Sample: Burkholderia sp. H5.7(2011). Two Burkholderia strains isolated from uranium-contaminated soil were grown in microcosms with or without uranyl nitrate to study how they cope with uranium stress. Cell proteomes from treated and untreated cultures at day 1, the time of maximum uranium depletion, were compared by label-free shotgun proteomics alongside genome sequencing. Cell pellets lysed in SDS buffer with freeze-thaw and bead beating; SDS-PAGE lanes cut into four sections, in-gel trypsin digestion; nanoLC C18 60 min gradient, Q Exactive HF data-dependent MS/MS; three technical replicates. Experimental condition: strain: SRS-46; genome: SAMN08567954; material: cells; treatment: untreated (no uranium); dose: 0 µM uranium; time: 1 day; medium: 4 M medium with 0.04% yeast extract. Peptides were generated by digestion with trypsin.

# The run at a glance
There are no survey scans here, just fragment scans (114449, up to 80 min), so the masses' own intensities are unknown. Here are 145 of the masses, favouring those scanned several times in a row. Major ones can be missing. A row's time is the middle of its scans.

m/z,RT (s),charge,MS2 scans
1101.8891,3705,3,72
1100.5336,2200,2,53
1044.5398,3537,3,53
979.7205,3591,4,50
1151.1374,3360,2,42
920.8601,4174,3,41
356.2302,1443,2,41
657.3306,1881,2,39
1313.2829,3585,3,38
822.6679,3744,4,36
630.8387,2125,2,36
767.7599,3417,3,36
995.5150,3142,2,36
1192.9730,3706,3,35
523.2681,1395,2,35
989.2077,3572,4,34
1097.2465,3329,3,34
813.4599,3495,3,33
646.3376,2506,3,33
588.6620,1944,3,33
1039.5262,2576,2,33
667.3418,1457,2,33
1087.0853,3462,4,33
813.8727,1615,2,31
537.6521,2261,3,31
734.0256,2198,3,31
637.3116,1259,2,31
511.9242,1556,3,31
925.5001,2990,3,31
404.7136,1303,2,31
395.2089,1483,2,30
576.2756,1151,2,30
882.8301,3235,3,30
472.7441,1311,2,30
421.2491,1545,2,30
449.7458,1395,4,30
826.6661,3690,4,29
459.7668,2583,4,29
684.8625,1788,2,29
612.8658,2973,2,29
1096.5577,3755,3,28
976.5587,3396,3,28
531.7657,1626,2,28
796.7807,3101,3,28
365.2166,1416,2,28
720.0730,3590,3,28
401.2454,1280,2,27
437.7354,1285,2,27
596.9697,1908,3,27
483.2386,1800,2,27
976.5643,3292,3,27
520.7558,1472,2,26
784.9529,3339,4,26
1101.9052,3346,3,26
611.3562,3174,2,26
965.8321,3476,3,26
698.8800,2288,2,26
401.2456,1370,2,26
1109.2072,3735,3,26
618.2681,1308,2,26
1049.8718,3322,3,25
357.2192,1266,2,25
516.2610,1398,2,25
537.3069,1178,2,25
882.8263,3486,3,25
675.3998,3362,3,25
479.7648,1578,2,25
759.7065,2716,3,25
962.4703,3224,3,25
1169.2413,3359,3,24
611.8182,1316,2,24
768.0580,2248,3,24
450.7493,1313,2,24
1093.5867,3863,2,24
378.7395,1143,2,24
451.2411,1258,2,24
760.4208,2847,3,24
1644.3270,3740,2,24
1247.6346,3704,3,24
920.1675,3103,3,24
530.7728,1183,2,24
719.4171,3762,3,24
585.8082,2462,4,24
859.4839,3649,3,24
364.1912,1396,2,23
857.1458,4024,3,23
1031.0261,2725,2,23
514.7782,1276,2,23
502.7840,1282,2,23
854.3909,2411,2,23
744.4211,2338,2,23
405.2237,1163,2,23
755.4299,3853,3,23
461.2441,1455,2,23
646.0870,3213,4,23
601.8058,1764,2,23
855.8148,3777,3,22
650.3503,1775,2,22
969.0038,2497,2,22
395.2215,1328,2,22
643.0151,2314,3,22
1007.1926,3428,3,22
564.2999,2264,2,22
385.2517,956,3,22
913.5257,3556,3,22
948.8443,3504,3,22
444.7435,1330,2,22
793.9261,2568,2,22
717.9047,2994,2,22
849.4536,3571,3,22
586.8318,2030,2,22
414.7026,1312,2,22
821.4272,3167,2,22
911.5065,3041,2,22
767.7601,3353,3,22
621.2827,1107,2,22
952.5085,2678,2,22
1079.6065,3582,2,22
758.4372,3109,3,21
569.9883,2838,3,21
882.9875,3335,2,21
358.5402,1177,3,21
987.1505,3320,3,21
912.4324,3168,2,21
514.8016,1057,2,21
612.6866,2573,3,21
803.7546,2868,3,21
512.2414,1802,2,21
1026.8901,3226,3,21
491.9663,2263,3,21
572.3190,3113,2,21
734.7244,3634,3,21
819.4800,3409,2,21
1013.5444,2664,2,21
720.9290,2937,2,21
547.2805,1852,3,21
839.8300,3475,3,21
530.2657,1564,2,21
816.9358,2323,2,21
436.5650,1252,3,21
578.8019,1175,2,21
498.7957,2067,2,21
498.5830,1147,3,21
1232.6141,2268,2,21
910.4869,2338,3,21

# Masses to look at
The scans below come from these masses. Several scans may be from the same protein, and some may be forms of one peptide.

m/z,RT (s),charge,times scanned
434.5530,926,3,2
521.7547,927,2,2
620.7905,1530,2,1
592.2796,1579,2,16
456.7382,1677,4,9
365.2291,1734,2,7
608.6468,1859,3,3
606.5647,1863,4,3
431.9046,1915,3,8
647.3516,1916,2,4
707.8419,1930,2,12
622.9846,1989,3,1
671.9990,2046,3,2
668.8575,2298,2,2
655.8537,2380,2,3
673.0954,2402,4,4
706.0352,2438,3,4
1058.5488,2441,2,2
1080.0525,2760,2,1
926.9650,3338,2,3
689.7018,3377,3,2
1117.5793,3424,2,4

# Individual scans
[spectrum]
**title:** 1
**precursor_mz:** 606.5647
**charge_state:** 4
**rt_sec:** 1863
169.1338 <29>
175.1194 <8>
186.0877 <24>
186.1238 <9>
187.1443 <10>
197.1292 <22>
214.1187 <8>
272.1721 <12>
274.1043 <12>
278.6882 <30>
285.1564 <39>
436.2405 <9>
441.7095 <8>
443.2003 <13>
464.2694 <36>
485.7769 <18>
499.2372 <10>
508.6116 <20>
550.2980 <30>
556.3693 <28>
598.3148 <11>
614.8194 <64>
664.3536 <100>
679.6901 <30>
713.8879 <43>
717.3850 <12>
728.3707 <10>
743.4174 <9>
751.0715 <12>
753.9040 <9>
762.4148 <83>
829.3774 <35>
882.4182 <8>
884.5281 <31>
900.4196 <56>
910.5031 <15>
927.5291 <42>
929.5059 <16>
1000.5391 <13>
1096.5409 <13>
Putative peptide: GDTLGRNDAPVVEEVAEDKRPR
Conf.: 99%
Close rivals: none in contention
Fragment assignments: 175.1194 is y1+, 272.1721 is y2+, 556.3693 is y4+, 278.6882 is y4++, 436.2405 is y7++, 485.7769 is y8++, 550.2980 is y9++, 614.8194 is y10++, 664.3536 is y11++, 713.8879 is y12++, 762.4148 is y13++, 508.6116 is y13+++, 679.6901 is y18+++, 717.3850 is y19+++, 751.0715 is y20+++, 274.1043 is b3+, 829.3774 is b8+, 900.4196 is b9+, 499.2372 is b10++, 1096.5409 is b11+, 753.9040 is y13-NH3++, 441.7095 is b9-H2O++, 169.1338 is PV-CO internal, 197.1292 is PV internal, 443.2003 is GRND internal

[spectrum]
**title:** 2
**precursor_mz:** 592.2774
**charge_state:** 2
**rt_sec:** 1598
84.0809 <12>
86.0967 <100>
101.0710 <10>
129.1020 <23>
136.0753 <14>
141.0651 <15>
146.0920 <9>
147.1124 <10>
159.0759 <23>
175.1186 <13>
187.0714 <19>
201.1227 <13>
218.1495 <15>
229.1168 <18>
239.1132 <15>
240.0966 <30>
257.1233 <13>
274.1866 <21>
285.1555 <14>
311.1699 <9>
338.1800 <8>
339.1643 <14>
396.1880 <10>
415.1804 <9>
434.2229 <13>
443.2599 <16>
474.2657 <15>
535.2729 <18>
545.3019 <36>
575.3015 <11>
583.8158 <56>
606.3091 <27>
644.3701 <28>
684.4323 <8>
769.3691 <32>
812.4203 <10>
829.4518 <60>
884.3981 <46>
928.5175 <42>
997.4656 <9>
Putative peptide: ADIDYATSEAK
Conf.: 99%
Close rivals: none in contention
Fragment assignments: 147.1124 is y1+, 218.1495 is y2+, 434.2229 is y4+, 535.2729 is y5+, 606.3091 is y6+, 769.3691 is y7+, 884.3981 is y8+, 187.0714 is b2+, 415.1804 is b4+, 129.1020 is y1-H2O+, 201.1227 is y2-NH3+, 159.0759 is a2+, 229.1168 is DI internal, 84.0809 is Imm-K-NH3, 86.0967 is Imm-L/I, 136.0753 is Imm-Y
Probable co-eluting peptide: QQVGQVAAEVR [z=2] - 175.1186 is y1+, 257.1233 is b2+, 274.1866 is y2+, 474.2657 is y4+, 545.3019 is y5+, 644.3701 is y6+, 829.4518 is y8+, 928.5175 is y9+

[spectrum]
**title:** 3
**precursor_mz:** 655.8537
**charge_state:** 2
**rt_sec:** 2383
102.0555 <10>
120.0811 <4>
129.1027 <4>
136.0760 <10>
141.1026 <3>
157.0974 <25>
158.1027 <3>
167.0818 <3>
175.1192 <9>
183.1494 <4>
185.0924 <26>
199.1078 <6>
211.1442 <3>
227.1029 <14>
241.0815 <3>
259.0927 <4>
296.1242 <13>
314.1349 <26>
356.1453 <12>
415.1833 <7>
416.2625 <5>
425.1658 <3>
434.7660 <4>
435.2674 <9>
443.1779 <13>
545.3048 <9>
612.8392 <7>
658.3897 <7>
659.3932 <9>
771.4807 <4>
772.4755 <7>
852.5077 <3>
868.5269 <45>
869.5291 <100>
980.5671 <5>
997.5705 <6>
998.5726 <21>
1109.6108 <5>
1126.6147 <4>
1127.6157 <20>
Putative peptide: unknown

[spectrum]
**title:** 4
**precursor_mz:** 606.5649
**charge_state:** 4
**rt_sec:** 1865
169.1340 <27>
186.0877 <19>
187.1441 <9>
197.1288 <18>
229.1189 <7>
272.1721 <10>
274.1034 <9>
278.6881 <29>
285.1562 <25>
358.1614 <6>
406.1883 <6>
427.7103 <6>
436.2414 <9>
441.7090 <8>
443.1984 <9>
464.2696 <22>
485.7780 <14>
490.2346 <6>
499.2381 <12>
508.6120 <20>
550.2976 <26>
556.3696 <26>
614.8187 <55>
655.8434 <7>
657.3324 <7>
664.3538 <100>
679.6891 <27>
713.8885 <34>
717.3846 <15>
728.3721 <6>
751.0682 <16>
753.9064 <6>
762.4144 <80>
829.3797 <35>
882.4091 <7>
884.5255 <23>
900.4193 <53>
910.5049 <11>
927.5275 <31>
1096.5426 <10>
Same precursor as scan 1 and at about the same time. Shared peaks include that scan's y10++, y11++, y12++, y13++, y13+++, y18+++, y19+++ and y20+++.
Putative peptide: GDTLGRNDAPVVEEVAEDKRPR
Conf.: 99%
Close rivals: none in contention
Fragment assignments: 272.1721 is y2+, 556.3696 is y4+, 278.6881 is y4++, 436.2414 is y7++, 485.7780 is y8++, 550.2976 is y9++, 614.8187 is y10++, 664.3538 is y11++, 713.8885 is y12++, 762.4144 is y13++, 508.6120 is y13+++, 679.6891 is y18+++, 717.3846 is y19+++, 751.0682 is y20+++, 274.1034 is b3+, 829.3797 is b8+, 900.4193 is b9+, 499.2381 is b10++, 1096.5426 is b11+, 655.8434 is y11-NH3++, 753.9064 is y13-NH3++, 406.1883 is b8-H2O++, 882.4091 is b9-H2O+, 441.7090 is b9-H2O++, 490.2346 is b10-H2O++, 169.1340 is PV-CO internal, 197.1288 is PV internal, 229.1189 is VE internal, 358.1614 is VEE internal, 443.1984 is GRND internal

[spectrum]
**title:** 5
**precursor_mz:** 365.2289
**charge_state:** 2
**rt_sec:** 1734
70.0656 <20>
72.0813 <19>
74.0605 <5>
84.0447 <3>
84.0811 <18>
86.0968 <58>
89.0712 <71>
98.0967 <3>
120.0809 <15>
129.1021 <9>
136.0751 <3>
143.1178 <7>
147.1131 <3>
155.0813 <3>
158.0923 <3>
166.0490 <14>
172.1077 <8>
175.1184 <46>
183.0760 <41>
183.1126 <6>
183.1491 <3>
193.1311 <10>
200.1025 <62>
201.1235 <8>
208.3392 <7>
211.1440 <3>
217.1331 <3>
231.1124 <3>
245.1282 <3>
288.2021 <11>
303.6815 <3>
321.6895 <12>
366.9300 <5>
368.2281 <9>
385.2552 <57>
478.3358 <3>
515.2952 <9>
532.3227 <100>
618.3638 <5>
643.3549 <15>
Putative peptide: unidentified

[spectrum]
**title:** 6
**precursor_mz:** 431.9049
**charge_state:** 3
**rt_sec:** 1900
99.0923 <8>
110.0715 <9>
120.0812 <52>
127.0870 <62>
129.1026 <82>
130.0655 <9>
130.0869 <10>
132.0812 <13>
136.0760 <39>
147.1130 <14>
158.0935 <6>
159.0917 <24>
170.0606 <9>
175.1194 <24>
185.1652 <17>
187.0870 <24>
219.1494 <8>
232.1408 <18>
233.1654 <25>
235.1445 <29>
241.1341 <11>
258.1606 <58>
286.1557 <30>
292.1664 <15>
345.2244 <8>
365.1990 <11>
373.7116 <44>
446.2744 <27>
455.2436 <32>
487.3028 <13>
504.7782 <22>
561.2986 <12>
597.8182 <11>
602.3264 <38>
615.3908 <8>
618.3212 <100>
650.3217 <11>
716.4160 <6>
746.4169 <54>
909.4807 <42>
Putative peptide: VWVYKGDTLGR
Conf.: 99%
Close rivals: none in contention
Fragment assignments: 175.1194 is y1+, 232.1408 is y2+, 345.2244 is y3+, 446.2744 is y4+, 561.2986 is y5+, 618.3212 is y6+, 746.4169 is y7+, 373.7116 is y7++, 909.4807 is y8+, 455.2436 is y8++, 504.7782 is y9++, 597.8182 is y10++, 286.1557 is b2+, 158.0935 is y1-NH3+, 365.1990 is y7-NH3++, 258.1606 is a2+, 292.1664 is YK internal, 136.0760 is Imm-Y, 159.0917 is Imm-W

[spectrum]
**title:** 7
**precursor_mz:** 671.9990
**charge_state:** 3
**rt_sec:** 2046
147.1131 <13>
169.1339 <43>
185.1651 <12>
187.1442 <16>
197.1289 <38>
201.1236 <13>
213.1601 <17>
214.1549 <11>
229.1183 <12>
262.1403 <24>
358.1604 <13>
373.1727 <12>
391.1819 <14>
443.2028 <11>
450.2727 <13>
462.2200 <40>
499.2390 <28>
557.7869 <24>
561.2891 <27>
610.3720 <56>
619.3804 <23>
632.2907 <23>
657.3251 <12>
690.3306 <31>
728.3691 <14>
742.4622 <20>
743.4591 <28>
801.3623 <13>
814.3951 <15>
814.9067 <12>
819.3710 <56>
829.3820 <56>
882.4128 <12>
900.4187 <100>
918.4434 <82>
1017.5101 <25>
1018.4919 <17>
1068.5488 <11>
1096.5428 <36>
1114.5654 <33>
Against scan 1, this peptide measures about 409.25 Da lighter. Shared peaks include scan 1's b8+, b9+, b10++ and b11+. Moved by the same mass, divided by the ion's charge: that scan's y4+ to 147.1131 (y1+ here), y13++ to 557.7869 (y10++ here).
Putative peptide: GDTLGRNDAPVVEEVAEDK
Conf.: 99%
Close rivals: none in contention
Fragment assignments: 147.1131 is y1+, 262.1403 is y2+, 391.1819 is y3+, 462.2200 is y4+, 561.2891 is y5+, 690.3306 is y6+, 819.3710 is y7+, 918.4434 is y8+, 1017.5101 is y9+, 1114.5654 is y10+, 557.7869 is y10++, 814.3951 is y15++, 829.3820 is b8+, 900.4187 is b9+, 499.2390 is b10++, 1096.5428 is b11+, 373.1727 is y3-H2O+, 801.3623 is y7-H2O+, 882.4128 is b9-H2O+, 1068.5488 is a11+, 169.1339 is PV-CO internal, 197.1289 is PV internal, 201.1236 is VE-CO internal, 229.1183 is VE internal, 358.1604 is VEE internal, 443.2028 is GRND internal

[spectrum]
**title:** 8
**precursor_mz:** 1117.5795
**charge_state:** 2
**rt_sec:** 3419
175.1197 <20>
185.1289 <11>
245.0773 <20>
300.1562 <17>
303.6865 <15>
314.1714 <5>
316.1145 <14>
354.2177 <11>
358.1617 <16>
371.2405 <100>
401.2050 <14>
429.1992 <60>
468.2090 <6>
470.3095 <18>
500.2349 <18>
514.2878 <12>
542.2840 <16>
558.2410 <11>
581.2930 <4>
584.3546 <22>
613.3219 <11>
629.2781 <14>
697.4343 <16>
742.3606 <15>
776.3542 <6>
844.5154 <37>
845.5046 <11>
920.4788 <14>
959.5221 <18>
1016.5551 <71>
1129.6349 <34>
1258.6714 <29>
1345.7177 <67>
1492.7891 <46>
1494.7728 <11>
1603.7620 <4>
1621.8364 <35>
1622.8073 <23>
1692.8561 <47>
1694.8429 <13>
Putative peptide: unidentified

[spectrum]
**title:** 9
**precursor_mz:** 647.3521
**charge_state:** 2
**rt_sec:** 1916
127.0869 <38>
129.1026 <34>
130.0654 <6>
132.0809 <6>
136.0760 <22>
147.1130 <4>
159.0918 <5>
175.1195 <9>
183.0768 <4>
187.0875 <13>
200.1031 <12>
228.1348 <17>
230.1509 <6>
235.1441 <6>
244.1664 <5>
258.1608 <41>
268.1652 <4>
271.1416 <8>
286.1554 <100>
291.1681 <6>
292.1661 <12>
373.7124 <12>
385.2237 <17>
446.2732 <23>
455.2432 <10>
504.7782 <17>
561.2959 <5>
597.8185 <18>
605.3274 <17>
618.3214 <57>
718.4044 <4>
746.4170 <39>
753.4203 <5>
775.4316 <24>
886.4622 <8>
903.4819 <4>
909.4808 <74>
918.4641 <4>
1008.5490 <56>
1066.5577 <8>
The same neutral mass as scan 6, in a different charge state and at about the same time. The peaks in common include scan 6's y5+, y6+, y7+, y7++, y8+, y8++, y9++ and y10++.
Putative peptide: VWVYKGDTLGR
Conf.: 99%
Close rivals: none in contention
Fragment assignments: 175.1195 is y1+, 446.2732 is y4+, 561.2959 is y5+, 618.3214 is y6+, 746.4170 is y7+, 373.7124 is y7++, 909.4808 is y8+, 455.2432 is y8++, 1008.5490 is y9+, 504.7782 is y9++, 597.8185 is y10++, 286.1554 is b2+, 385.2237 is b3+, 258.1608 is a2+, 292.1661 is YK internal, 136.0760 is Imm-Y, 159.0918 is Imm-W

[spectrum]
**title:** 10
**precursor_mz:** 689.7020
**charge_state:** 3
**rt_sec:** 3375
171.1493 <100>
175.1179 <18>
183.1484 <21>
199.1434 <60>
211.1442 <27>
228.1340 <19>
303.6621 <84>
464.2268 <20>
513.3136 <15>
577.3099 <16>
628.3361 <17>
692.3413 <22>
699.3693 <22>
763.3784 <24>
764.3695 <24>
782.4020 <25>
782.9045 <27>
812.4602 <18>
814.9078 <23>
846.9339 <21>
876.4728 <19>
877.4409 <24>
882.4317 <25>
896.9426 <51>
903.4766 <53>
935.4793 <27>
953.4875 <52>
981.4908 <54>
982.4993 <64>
Putative peptide: no confident match

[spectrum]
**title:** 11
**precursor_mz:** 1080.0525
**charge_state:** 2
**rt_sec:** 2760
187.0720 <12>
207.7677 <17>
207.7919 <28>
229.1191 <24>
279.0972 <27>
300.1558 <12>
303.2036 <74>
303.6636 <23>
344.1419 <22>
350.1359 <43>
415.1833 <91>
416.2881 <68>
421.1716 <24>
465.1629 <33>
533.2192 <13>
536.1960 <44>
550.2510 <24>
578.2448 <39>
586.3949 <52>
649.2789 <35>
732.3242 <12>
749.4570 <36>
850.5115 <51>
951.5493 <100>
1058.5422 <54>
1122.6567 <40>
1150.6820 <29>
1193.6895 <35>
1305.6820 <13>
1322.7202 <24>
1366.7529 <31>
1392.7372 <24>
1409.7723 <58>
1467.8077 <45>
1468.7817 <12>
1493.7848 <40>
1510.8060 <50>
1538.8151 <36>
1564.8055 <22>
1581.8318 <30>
Compared with scan 2, the neutral mass is about 975.55 Da heavier. Shared peaks include that scan's b2+ and b4+. Moved by the same mass: scan 2's y1+ to 1122.6567 (y10+ here), y2+ to 1193.6895 (y11+ here), y4+ to 1409.7723 (y13+ here), y5+ to 1510.8060 (y14+ here), y6+ to 1581.8318 (y15+ here).
Putative peptide: ADIDYATSEAK(+43.01)TTYGIIGVK
Conf.: 90%
Close rivals: none in contention
Fragment assignments: 303.2036 is y3+, 416.2881 is y4+, 586.3949 is y6+, 749.4570 is y7+, 850.5115 is y8+, 951.5493 is y9+, 1122.6567 is y10+, 1193.6895 is y11+, 1322.7202 is y12+, 1409.7723 is y13+, 1510.8060 is y14+, 1581.8318 is y15+, 187.0720 is b2+, 300.1558 is b3+, 415.1833 is b4+, 578.2448 is b5+, 649.2789 is b6+, 1392.7372 is y13-NH3+, 1493.7848 is y14-NH3+, 1564.8055 is y15-NH3+, 732.3242 is b7-H2O+, 550.2510 is a5+, 229.1191 is DI internal, 279.0972 is DY internal, 350.1359 is DYA internal

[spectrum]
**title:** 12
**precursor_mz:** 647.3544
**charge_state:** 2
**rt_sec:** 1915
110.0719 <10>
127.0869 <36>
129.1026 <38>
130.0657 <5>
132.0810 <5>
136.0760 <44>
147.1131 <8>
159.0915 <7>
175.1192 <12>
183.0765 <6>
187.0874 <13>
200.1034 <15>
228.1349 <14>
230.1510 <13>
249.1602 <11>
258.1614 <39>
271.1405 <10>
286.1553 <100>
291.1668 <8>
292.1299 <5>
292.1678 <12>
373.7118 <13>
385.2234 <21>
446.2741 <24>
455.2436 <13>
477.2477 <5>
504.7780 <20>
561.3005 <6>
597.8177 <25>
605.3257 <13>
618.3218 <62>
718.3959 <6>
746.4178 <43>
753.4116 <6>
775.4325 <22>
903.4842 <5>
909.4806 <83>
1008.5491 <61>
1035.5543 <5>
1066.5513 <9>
Same neutral mass as scan 6, at another charge and at about the same time. Recurring here: scan 6's y5+, y6+, y7+, y7++, y8+, y8++, y9++ and y10++.
Putative peptide: VWVYKGDTLGR
Conf.: 99%
Close rivals: none in contention
Fragment assignments: 175.1192 is y1+, 446.2741 is y4+, 561.3005 is y5+, 618.3218 is y6+, 746.4178 is y7+, 373.7118 is y7++, 909.4806 is y8+, 455.2436 is y8++, 1008.5491 is y9+, 504.7780 is y9++, 597.8177 is y10++, 286.1553 is b2+, 385.2234 is b3+, 258.1614 is a2+, 292.1678 is YK internal, 136.0760 is Imm-Y, 159.0915 is Imm-W

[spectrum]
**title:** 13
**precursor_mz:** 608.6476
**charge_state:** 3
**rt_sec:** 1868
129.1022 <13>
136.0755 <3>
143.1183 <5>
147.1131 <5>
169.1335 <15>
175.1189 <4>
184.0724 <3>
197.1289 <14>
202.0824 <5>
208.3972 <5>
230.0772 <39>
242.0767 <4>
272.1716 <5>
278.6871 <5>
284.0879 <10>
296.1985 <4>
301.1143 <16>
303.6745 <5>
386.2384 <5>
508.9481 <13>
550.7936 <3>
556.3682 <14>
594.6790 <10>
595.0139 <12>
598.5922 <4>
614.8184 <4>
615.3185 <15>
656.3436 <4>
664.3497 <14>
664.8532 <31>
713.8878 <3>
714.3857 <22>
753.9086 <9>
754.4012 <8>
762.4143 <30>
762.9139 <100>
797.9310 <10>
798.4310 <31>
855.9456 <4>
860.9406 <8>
Relative to scan 1, the neutral mass is about 599.31 Da lighter. Shared peaks include that scan's y1+, y2+, y4+, y4++, y10++, y11++, y12++ and y13++. Moved by the same mass: scan 1's b9+ to 301.1143 (b3+ here).
Putative peptide: NDAPVVEEVAEDKRPR
Conf.: 99%
Close rivals: none in contention
Fragment assignments: 175.1189 is y1+, 272.1716 is y2+, 556.3682 is y4+, 278.6871 is y4++, 614.8184 is y10++, 664.3497 is y11++, 713.8878 is y12++, 762.4143 is y13++, 797.9310 is y14++, 230.0772 is b2+, 301.1143 is b3+, 284.0879 is b3-NH3+, 202.0824 is a2+, 296.1985 is PVV internal

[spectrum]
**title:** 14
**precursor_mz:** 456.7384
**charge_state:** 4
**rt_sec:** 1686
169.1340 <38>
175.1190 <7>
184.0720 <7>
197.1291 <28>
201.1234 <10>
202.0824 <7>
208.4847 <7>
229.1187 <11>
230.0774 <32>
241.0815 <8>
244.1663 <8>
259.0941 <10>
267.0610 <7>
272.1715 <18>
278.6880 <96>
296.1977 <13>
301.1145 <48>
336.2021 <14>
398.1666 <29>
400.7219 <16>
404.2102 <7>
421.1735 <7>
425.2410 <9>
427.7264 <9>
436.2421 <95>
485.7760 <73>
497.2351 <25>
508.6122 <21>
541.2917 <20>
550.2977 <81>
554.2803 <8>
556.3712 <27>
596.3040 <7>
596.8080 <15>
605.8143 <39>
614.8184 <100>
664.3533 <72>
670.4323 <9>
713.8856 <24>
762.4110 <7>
The same neutral mass as scan 13, at another charge, but 3 min earlier. The peaks in common include that scan's y1+, y2+, y4+, y4++, y10++, y11++, y12++ and y13++.
Putative peptide: NDAPVVEEVAEDKRPR
Conf.: 99%
Close rivals: none in contention
Fragment assignments: 175.1190 is y1+, 272.1715 is y2+, 556.3712 is y4+, 278.6880 is y4++, 336.2021 is y5++, 400.7219 is y6++, 436.2421 is y7++, 485.7760 is y8++, 550.2977 is y9++, 614.8184 is y10++, 664.3533 is y11++, 713.8856 is y12++, 762.4110 is y13++, 508.6122 is y13+++, 230.0774 is b2+, 301.1145 is b3+, 398.1666 is b4+, 497.2351 is b5+, 596.3040 is b6+, 427.7264 is y7-NH3++, 541.2917 is y9-H2O++, 605.8143 is y10-H2O++, 202.0824 is a2+, 169.1340 is PV-CO internal, 197.1291 is PV internal, 201.1234 is VE-CO internal, 229.1187 is VE internal, 241.0815 is EE-H2O internal, 259.0941 is EE internal, 296.1977 is PVV internal, 425.2410 is PVVE internal, 554.2803 is PVVEE internal

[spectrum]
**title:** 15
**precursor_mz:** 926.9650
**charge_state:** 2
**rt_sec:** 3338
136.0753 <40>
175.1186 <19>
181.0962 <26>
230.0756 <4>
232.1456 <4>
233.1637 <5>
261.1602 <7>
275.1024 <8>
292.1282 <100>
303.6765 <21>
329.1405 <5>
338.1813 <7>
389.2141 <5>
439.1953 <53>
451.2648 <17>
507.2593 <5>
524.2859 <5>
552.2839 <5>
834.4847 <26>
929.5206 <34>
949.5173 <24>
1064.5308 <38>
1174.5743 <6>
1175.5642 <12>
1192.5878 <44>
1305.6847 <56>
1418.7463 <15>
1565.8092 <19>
Putative peptide: unassigned

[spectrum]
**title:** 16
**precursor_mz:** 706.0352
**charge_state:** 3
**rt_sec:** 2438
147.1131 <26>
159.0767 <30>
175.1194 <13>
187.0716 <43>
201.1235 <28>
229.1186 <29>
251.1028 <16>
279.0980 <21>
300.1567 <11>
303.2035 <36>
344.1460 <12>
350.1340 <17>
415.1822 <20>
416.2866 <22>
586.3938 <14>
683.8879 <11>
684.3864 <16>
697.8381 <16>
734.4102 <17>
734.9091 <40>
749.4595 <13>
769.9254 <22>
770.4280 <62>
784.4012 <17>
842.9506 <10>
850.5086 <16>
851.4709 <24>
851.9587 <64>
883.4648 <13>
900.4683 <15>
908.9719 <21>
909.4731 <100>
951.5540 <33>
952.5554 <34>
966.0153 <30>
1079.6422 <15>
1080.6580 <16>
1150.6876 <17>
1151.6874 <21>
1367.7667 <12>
Relative to scan 11, the neutral mass is about 43.01 Da lighter. Shared peaks include scan 11's b3+, b4+, y3+, y4+, y6+, y7+, y8+ and y9+. Shifted by that mass: scan 11's y10+ to 1079.6422, y11+ to 1150.6876.
Putative peptide: ADIDYATSEAKTTYGIIGVK
Conf.: 99%
Close rivals: none in contention
Fragment assignments: 147.1131 is y1+, 303.2035 is y3+, 416.2866 is y4+, 586.3938 is y6+, 749.4595 is y7+, 850.5086 is y8+, 951.5540 is y9+, 1079.6422 is y10+, 1150.6876 is y11+, 683.8879 is y13++, 734.4102 is y14++, 769.9254 is y15++, 908.9719 is y17++, 187.0716 is b2+, 300.1567 is b3+, 415.1822 is b4+, 842.9506 is y16-NH3++, 900.4683 is y17-NH3++, 159.0767 is a2+, 201.1235 is DI-CO internal, 229.1186 is DI internal, 251.1028 is DY-CO internal, 279.0980 is DY internal, 344.1460 is DID internal, 350.1340 is DYA internal, 684.3864 is y13++ isotope, 952.5554 is y9+ isotope, 1151.6874 is y11+ isotope

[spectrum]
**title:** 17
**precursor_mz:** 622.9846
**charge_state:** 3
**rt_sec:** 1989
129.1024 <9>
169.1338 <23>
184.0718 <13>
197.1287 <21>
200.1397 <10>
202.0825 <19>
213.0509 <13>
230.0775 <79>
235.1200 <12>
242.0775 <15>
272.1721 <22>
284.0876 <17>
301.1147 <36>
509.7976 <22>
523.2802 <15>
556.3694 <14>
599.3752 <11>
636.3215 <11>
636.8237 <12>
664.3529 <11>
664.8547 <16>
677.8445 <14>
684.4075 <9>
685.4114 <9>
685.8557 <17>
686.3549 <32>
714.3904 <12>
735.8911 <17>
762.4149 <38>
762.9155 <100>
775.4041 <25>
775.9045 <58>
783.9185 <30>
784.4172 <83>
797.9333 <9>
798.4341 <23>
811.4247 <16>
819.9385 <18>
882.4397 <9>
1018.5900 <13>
Putative peptide: NDAPVVEEVAEDK(+43.01)RPR
Conf.: 35%
Close rivals: other - 65%
Fragment assignments: 272.1721 is y2+, 599.3752 is y4+, 636.3215 is y10++, 685.8557 is y11++, 783.9185 is y13++, 230.0775 is b2+, 301.1147 is b3+, 775.4041 is y13-NH3++, 213.0509 is b2-NH3+, 284.0876 is b3-NH3+, 202.0825 is a2+, 636.8237 is y10++ isotope

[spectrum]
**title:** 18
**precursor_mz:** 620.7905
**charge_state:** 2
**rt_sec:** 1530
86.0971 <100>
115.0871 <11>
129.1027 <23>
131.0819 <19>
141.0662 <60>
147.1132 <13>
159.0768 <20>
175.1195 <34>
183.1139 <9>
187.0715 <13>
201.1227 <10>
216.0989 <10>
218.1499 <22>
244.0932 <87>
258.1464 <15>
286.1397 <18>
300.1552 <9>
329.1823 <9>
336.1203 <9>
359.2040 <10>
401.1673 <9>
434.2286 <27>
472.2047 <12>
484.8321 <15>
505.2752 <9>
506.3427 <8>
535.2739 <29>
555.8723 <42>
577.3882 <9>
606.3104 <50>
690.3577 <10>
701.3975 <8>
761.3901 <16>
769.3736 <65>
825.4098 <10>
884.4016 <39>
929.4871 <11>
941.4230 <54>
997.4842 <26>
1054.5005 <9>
Putative peptide: (+57.02)-ADIDYATSEAK
Conf.: 35%
Close rivals: ADID(+57.02)YATSEAK - 20%; AD(+57.02)IDYATSEAK - 20%; other - 25%
Fragment assignments under the best match: 147.1132 is y1+, 218.1499 is y2+, 434.2286 is y4+, 535.2739 is y5+, 606.3104 is y6+, 769.3736 is y7+, 884.4016 is y8+, 997.4842 is y9+, 244.0932 is b2+, 472.2047 is b4+, 129.1027 is y1-H2O+, 201.1227 is y2-NH3+, 216.0989 is a2+, 329.1823 is a3+, 86.0971 is Imm-L/I

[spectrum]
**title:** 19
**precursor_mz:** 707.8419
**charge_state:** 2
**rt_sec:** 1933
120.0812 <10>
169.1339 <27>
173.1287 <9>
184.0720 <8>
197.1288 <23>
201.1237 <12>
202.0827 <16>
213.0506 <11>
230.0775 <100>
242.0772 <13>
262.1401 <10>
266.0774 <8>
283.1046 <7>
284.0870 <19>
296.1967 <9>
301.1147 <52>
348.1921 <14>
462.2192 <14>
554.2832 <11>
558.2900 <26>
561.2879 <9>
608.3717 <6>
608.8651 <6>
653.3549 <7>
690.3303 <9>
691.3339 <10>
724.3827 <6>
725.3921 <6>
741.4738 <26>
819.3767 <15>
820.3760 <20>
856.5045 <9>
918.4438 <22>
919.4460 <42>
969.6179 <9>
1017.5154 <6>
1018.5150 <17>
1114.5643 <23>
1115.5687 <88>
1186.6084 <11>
Against scan 7, the neutral mass is about 599.31 Da lighter. The peaks in common include that scan's y2+, y4+, y5+, y6+, y7+, y8+, y9+ and y10+. Moved by the same mass: scan 7's b8+ to 230.0775 (b2+ here), b9+ to 301.1147 (b3+ here).
Putative peptide: NDAPVVEEVAEDK
Conf.: 99%
Close rivals: none in contention
Fragment assignments: 262.1401 is y2+, 462.2192 is y4+, 561.2879 is y5+, 690.3303 is y6+, 819.3767 is y7+, 918.4438 is y8+, 1017.5154 is y9+, 1114.5643 is y10+, 230.0775 is b2+, 301.1147 is b3+, 213.0506 is b2-NH3+, 283.1046 is b3-H2O+, 284.0870 is b3-NH3+, 202.0827 is a2+, 169.1339 is PV-CO internal, 197.1288 is PV internal, 296.1967 is PVV internal, 554.2832 is PVVEE internal, 653.3549 is PVVEEV internal

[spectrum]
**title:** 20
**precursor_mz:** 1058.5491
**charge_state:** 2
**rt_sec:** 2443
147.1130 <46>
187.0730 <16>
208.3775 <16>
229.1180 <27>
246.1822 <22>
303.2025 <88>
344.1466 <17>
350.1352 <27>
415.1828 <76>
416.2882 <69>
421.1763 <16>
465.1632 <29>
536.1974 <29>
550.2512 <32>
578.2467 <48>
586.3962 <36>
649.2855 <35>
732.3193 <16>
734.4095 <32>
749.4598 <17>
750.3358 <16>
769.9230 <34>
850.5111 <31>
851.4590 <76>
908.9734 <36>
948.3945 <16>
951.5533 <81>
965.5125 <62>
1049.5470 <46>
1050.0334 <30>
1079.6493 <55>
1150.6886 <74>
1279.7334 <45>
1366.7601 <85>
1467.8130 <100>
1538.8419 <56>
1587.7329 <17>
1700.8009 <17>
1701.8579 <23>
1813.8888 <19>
Same neutral mass as scan 16, at another charge and at about the same time. The peaks in common include scan 16's y7+, y8+, y9+, y10+, y11+, y14++, y15++ and y17++.
Putative peptide: ADIDYATSEAKTTYGIIGVK
Conf.: 99%
Close rivals: none in contention
Fragment assignments: 147.1130 is y1+, 246.1822 is y2+, 303.2025 is y3+, 416.2882 is y4+, 586.3962 is y6+, 749.4598 is y7+, 850.5111 is y8+, 951.5533 is y9+, 1079.6493 is y10+, 1150.6886 is y11+, 1279.7334 is y12+, 1366.7601 is y13+, 1467.8130 is y14+, 734.4095 is y14++, 1538.8419 is y15+, 769.9230 is y15++, 851.4590 is y16++, 908.9734 is y17++, 965.5125 is y18++, 187.0730 is b2+, 415.1828 is b4+, 578.2467 is b5+, 649.2855 is b6+, 750.3358 is b7+, 1587.7329 is b15+, 1700.8009 is b16+, 1813.8888 is b17+, 732.3193 is b7-H2O+, 948.3945 is b9-H2O+, 550.2512 is a5+, 1049.5470 is p-H2O++, 1050.0334 is p-NH3++, 229.1180 is DI internal, 344.1466 is DID internal, 350.1352 is DYA internal

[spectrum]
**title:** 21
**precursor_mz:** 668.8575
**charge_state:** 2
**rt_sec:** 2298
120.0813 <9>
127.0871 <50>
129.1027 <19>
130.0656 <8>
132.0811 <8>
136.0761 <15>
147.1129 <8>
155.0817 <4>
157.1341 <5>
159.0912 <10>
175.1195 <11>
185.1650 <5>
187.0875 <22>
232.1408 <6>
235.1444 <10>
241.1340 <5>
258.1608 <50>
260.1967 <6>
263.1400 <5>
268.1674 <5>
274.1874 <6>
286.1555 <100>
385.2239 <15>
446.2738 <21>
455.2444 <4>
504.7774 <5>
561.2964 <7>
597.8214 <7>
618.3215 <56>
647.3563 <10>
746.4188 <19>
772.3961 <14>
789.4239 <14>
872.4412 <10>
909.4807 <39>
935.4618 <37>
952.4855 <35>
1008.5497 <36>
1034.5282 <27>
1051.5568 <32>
Against scan 12, this peptide measures about 43.01 Da heavier. Shared peaks include that scan's b2+, b3+, y1+, y4+, y5+ and y6+. Moved by the same mass: scan 12's y7+ to 789.4239, y8+ to 952.4855, y9+ to 1051.5568.
Putative peptide: VWVYK(+43.01)GDTLGR
Conf.: 90%
Close rivals: none in contention
Fragment assignments: 175.1195 is y1+, 232.1408 is y2+, 446.2738 is y4+, 561.2964 is y5+, 618.3215 is y6+, 789.4239 is y7+, 952.4855 is y8+, 1051.5568 is y9+, 286.1555 is b2+, 385.2239 is b3+, 772.3961 is y7-NH3+, 935.4618 is y8-NH3+, 1034.5282 is y9-NH3+, 258.1608 is a2+, 235.1444 is VY-CO internal, 263.1400 is VY internal, 136.0761 is Imm-Y, 159.0912 is Imm-W

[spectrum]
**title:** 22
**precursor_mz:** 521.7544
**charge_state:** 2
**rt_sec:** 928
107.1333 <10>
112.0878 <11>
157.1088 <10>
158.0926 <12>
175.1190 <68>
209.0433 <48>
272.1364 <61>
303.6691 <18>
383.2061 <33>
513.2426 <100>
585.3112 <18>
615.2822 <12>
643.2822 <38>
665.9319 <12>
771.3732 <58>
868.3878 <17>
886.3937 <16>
Putative peptide: RDGEGGAPGAR
Conf.: 99%
Close rivals: none in contention
Fragment assignments: 175.1190 is y1+, 585.3112 is y7+, 771.3732 is y9+, 886.3937 is y10+, 272.1364 is b2+, 643.2822 is b7+, 868.3878 is b10+, 157.1088 is y1-H2O+, 158.0926 is y1-NH3+, 383.2061 is y4-NH3+, 615.2822 is a7+, 513.2426 is p-NH3++, 112.0878 is Imm-R-NH3

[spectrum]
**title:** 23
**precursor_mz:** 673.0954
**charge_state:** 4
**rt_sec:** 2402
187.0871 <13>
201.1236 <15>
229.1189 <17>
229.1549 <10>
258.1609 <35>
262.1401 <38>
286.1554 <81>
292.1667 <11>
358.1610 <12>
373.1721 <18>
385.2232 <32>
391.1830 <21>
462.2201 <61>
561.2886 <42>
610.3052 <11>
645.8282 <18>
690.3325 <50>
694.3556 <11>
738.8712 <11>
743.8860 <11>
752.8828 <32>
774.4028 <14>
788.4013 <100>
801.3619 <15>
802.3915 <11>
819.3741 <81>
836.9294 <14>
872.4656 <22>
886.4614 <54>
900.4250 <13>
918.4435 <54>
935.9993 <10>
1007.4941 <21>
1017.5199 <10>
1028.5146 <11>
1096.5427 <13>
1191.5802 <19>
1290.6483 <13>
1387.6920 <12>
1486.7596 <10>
Against scan 7, this peptide measures about 675.38 Da heavier. Recurring here: that scan's y2+, y3+, y4+, y5+, y6+, y7+, y8+ and y9+. Moved by the same mass, divided by the ion's charge: scan 7's b10++ to 836.9294 (b15++ here).
Putative peptide: VWVYKGDTLGRNDAPVVEEVAEDK
Conf.: 99%
Close rivals: none in contention
Fragment assignments: 262.1401 is y2+, 391.1830 is y3+, 462.2201 is y4+, 561.2886 is y5+, 690.3325 is y6+, 819.3741 is y7+, 918.4435 is y8+, 1017.5199 is y9+, 1007.4941 is y19++, 286.1554 is b2+, 385.2232 is b3+, 752.8828 is b13++, 788.4013 is b14++, 836.9294 is b15++, 886.4614 is b16++, 935.9993 is b17++, 373.1721 is y3-H2O+, 187.0871 is y3-H2O++, 801.3619 is y7-H2O+, 900.4250 is y8-H2O+, 1486.7596 is b13-H2O+, 258.1609 is a2+, 201.1236 is VE-CO internal, 229.1189 is VE internal, 292.1667 is YK internal, 358.1610 is VEE internal

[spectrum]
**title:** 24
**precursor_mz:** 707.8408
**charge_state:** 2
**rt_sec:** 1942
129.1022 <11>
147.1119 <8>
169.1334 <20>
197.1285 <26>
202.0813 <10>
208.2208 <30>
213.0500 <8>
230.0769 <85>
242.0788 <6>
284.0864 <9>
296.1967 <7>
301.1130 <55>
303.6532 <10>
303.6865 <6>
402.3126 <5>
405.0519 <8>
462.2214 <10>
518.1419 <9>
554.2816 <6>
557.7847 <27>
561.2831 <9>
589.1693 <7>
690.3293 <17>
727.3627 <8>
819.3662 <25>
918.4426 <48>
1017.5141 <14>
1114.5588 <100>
Same precursor as scan 19 and at about the same time. The peaks in common include scan 19's b3+, y4+, y5+, y6+, y7+, y8+, y9+ and y10+.
Putative peptide: NDAPVVEEVAEDK
Conf.: 99%
Close rivals: none in contention
Fragment assignments: 147.1119 is y1+, 462.2214 is y4+, 561.2831 is y5+, 690.3293 is y6+, 819.3662 is y7+, 918.4426 is y8+, 1017.5141 is y9+, 1114.5588 is y10+, 557.7847 is y10++, 230.0769 is b2+, 301.1130 is b3+, 129.1022 is y1-H2O+, 213.0500 is b2-NH3+, 284.0864 is b3-NH3+, 202.0813 is a2+, 169.1334 is PV-CO internal, 197.1285 is PV internal, 296.1967 is PVV internal, 554.2816 is PVVEE internal

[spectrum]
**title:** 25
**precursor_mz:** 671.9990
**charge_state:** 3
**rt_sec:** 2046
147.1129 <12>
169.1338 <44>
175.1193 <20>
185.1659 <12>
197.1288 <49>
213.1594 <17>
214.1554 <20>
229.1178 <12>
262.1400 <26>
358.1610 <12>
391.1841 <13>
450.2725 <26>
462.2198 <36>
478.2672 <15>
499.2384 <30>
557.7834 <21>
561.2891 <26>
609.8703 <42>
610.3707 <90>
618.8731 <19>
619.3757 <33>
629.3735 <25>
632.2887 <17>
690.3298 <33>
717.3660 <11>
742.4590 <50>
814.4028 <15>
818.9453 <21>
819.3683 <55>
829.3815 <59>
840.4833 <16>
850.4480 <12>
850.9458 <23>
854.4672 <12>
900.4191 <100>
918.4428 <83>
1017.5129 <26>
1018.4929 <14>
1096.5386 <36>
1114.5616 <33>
Same precursor as scan 7 and at about the same time. Recurring here: scan 7's y5+, y6+, y7+, y8+, y9+, y10+, y10++ and y15++.
Putative peptide: GDTLGRNDAPVVEEVAEDK
Conf.: 99%
Close rivals: none in contention
Fragment assignments: 147.1129 is y1+, 262.1400 is y2+, 391.1841 is y3+, 462.2198 is y4+, 561.2891 is y5+, 690.3298 is y6+, 819.3683 is y7+, 918.4428 is y8+, 1017.5129 is y9+, 1114.5616 is y10+, 557.7834 is y10++, 814.4028 is y15++, 829.3815 is b8+, 900.4191 is b9+, 499.2384 is b10++, 1096.5386 is b11+, 169.1338 is PV-CO internal, 197.1288 is PV internal, 229.1178 is VE internal, 358.1610 is VEE internal

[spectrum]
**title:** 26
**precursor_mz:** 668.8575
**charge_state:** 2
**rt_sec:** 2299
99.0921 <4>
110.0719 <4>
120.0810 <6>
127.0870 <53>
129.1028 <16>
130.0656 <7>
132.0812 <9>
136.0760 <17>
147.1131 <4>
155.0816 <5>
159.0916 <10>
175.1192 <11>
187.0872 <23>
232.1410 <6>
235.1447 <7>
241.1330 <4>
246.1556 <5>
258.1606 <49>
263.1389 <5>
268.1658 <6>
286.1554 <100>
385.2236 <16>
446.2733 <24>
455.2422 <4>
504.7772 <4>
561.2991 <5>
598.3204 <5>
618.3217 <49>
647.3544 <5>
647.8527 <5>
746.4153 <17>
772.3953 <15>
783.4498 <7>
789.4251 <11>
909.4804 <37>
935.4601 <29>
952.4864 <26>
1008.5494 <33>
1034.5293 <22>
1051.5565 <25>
The same precursor as scan 21 and at about the same time. The peaks in common include that scan's y1+, y2+, y4+, y5+, y6+, y7+, y8+ and y9+.
Putative peptide: VWVYK(+43.01)GDTLGR
Conf.: 90%
Close rivals: none in contention
Fragment assignments: 175.1192 is y1+, 232.1410 is y2+, 446.2733 is y4+, 561.2991 is y5+, 618.3217 is y6+, 789.4251 is y7+, 952.4864 is y8+, 1051.5565 is y9+, 286.1554 is b2+, 385.2236 is b3+, 772.3953 is y7-NH3+, 935.4601 is y8-NH3+, 1034.5293 is y9-NH3+, 258.1606 is a2+, 235.1447 is VY-CO internal, 263.1389 is VY internal, 136.0760 is Imm-Y, 159.0916 is Imm-W

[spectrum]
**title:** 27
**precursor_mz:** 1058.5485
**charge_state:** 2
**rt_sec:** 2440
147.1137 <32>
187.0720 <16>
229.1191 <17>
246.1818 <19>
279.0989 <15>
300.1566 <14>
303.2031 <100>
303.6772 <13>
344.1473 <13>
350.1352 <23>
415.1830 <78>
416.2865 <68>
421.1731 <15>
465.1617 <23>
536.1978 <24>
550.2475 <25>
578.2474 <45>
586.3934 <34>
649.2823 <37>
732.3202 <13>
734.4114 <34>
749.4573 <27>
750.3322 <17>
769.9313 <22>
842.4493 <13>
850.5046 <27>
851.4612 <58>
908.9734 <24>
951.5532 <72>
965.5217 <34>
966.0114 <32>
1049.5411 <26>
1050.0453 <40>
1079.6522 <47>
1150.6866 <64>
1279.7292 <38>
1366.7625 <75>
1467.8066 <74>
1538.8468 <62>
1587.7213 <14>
The same precursor as scan 20 and at about the same time. Shared peaks include that scan's y13+, y14+, y14++, y15+, y15++, y16++, y17++ and y18++.
Putative peptide: ADIDYATSEAKTTYGIIGVK
Conf.: 99%
Close rivals: none in contention
Fragment assignments: 147.1137 is y1+, 246.1818 is y2+, 303.2031 is y3+, 416.2865 is y4+, 586.3934 is y6+, 749.4573 is y7+, 850.5046 is y8+, 951.5532 is y9+, 1079.6522 is y10+, 1150.6866 is y11+, 1279.7292 is y12+, 1366.7625 is y13+, 1467.8066 is y14+, 734.4114 is y14++, 1538.8468 is y15+, 769.9313 is y15++, 851.4612 is y16++, 908.9734 is y17++, 965.5217 is y18++, 187.0720 is b2+, 300.1566 is b3+, 415.1830 is b4+, 578.2474 is b5+, 649.2823 is b6+, 750.3322 is b7+, 1587.7213 is b15+, 842.4493 is y16-H2O++, 732.3202 is b7-H2O+, 1049.5411 is p-H2O++, 229.1191 is DI internal, 279.0989 is DY internal, 344.1473 is DID internal, 350.1352 is DYA internal, 1050.0453 is p-H2O++ isotope

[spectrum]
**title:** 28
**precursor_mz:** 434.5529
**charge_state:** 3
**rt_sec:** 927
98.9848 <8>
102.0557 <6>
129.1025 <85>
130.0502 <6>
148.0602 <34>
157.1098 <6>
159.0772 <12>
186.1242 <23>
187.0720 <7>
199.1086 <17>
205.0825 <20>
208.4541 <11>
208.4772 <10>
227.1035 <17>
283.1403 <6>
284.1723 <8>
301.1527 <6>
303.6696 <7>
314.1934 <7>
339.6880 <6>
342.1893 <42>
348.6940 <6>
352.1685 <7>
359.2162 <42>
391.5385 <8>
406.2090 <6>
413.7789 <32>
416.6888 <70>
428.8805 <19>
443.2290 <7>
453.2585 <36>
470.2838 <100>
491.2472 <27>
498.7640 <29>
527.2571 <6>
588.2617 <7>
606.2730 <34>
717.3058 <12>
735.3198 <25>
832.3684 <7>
Putative peptide: RGAGKPEDGKTGE
Conf.: 99%
Close rivals: none in contention
Fragment assignments: 148.0602 is y1+, 205.0825 is y2+, 491.2472 is y5+, 606.2730 is y6+, 735.3198 is y7+, 832.3684 is y8+, 416.6888 is y8++, 342.1893 is b4+, 470.2838 is b5+, 284.1723 is b6++, 348.6940 is b7++, 406.2090 is b8++, 498.7640 is b10++, 130.0502 is y1-H2O+, 187.0720 is y2-H2O+, 588.2617 is y6-H2O+, 717.3058 is y7-H2O+, 453.2585 is b5-NH3+, 339.6880 is b7-H2O++, 314.1934 is a4+, 428.8805 is p-NH3+++, 159.0772 is TG internal, 186.1242 is GK internal, 199.1086 is PE-CO internal, 227.1035 is PE internal, 301.1527 is DGK internal, 102.0557 is Imm-E

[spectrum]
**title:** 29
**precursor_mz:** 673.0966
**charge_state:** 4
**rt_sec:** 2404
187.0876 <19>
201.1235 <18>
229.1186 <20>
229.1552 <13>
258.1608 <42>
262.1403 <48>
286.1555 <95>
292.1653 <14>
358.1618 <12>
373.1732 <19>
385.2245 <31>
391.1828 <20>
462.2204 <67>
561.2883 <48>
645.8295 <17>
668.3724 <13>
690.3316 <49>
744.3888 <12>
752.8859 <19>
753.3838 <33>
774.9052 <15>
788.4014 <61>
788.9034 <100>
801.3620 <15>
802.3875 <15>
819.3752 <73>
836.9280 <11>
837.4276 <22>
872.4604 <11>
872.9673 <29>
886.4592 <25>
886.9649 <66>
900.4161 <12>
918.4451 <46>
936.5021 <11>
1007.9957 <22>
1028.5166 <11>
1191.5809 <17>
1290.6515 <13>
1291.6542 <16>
The same precursor as scan 23 and at about the same time. Recurring here: that scan's b16++, y2+, y3+, y4+, y5+, y6+, y7+ and y8+.
Putative peptide: VWVYKGDTLGRNDAPVVEEVAEDK
Conf.: 99%
Close rivals: none in contention
Fragment assignments: 262.1403 is y2+, 391.1828 is y3+, 462.2204 is y4+, 561.2883 is y5+, 690.3316 is y6+, 819.3752 is y7+, 918.4451 is y8+, 286.1555 is b2+, 385.2245 is b3+, 752.8859 is b13++, 788.4014 is b14++, 836.9280 is b15++, 886.4592 is b16++, 373.1732 is y3-H2O+, 187.0876 is y3-H2O++, 801.3620 is y7-H2O+, 258.1608 is a2+, 201.1235 is VE-CO internal, 229.1186 is VE internal, 292.1653 is YK internal, 358.1618 is VEE internal, 753.3838 is b13++ isotope, 788.9034 is b14++ isotope, 837.4276 is b15++ isotope

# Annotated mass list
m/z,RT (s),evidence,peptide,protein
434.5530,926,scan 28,RGAGKPEDGKTGE,rpsC
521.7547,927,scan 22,RDGEGGAPGAR,rpsC
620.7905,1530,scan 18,(+57.02)-ADIDYATSEAK (only a guess),"rpsC, if the peptide is right"
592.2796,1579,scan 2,ADIDYATSEAK,rpsC
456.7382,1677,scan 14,NDAPVVEEVAEDKRPR,rpsC
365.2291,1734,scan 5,unknown,-
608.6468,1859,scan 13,NDAPVVEEVAEDKRPR,rpsC
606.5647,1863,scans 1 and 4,GDTLGRNDAPVVEEVAEDKRPR,rpsC
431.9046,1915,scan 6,VWVYKGDTLGR,rpsC
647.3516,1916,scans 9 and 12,VWVYKGDTLGR,rpsC
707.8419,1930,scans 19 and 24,NDAPVVEEVAEDK,rpsC
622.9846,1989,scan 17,NDAPVVEEVAEDK(+43.01)RPR (only a guess),"rpsC, if the peptide is right"
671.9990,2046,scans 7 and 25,GDTLGRNDAPVVEEVAEDK,rpsC
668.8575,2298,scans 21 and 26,VWVYK(+43.01)GDTLGR,rpsC
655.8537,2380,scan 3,unknown,-
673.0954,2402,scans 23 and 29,VWVYKGDTLGRNDAPVVEEVAEDK,rpsC
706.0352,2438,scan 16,ADIDYATSEAKTTYGIIGVK,rpsC
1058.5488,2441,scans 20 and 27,ADIDYATSEAKTTYGIIGVK,rpsC
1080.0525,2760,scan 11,ADIDYATSEAK(+43.01)TTYGIIGVK,rpsC
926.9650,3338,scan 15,unknown,-
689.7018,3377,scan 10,unknown,-
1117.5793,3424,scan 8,unknown,-

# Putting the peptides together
- Scans 1, 2, 4, 6, 7, 9, 11, 12, 13, 14, 16, 19, 20, 21, 22, 23, 24, 25, 26, 27, 28 and 29: 10 peptides of Small ribosomal subunit protein uS3 (rpsC, A0A106DIP4, Burkholderia ubonensis). These scans cover residues 180-226, 238-248 and 254-266 of its 266 residues. Scans 17 and 18 may belong here too.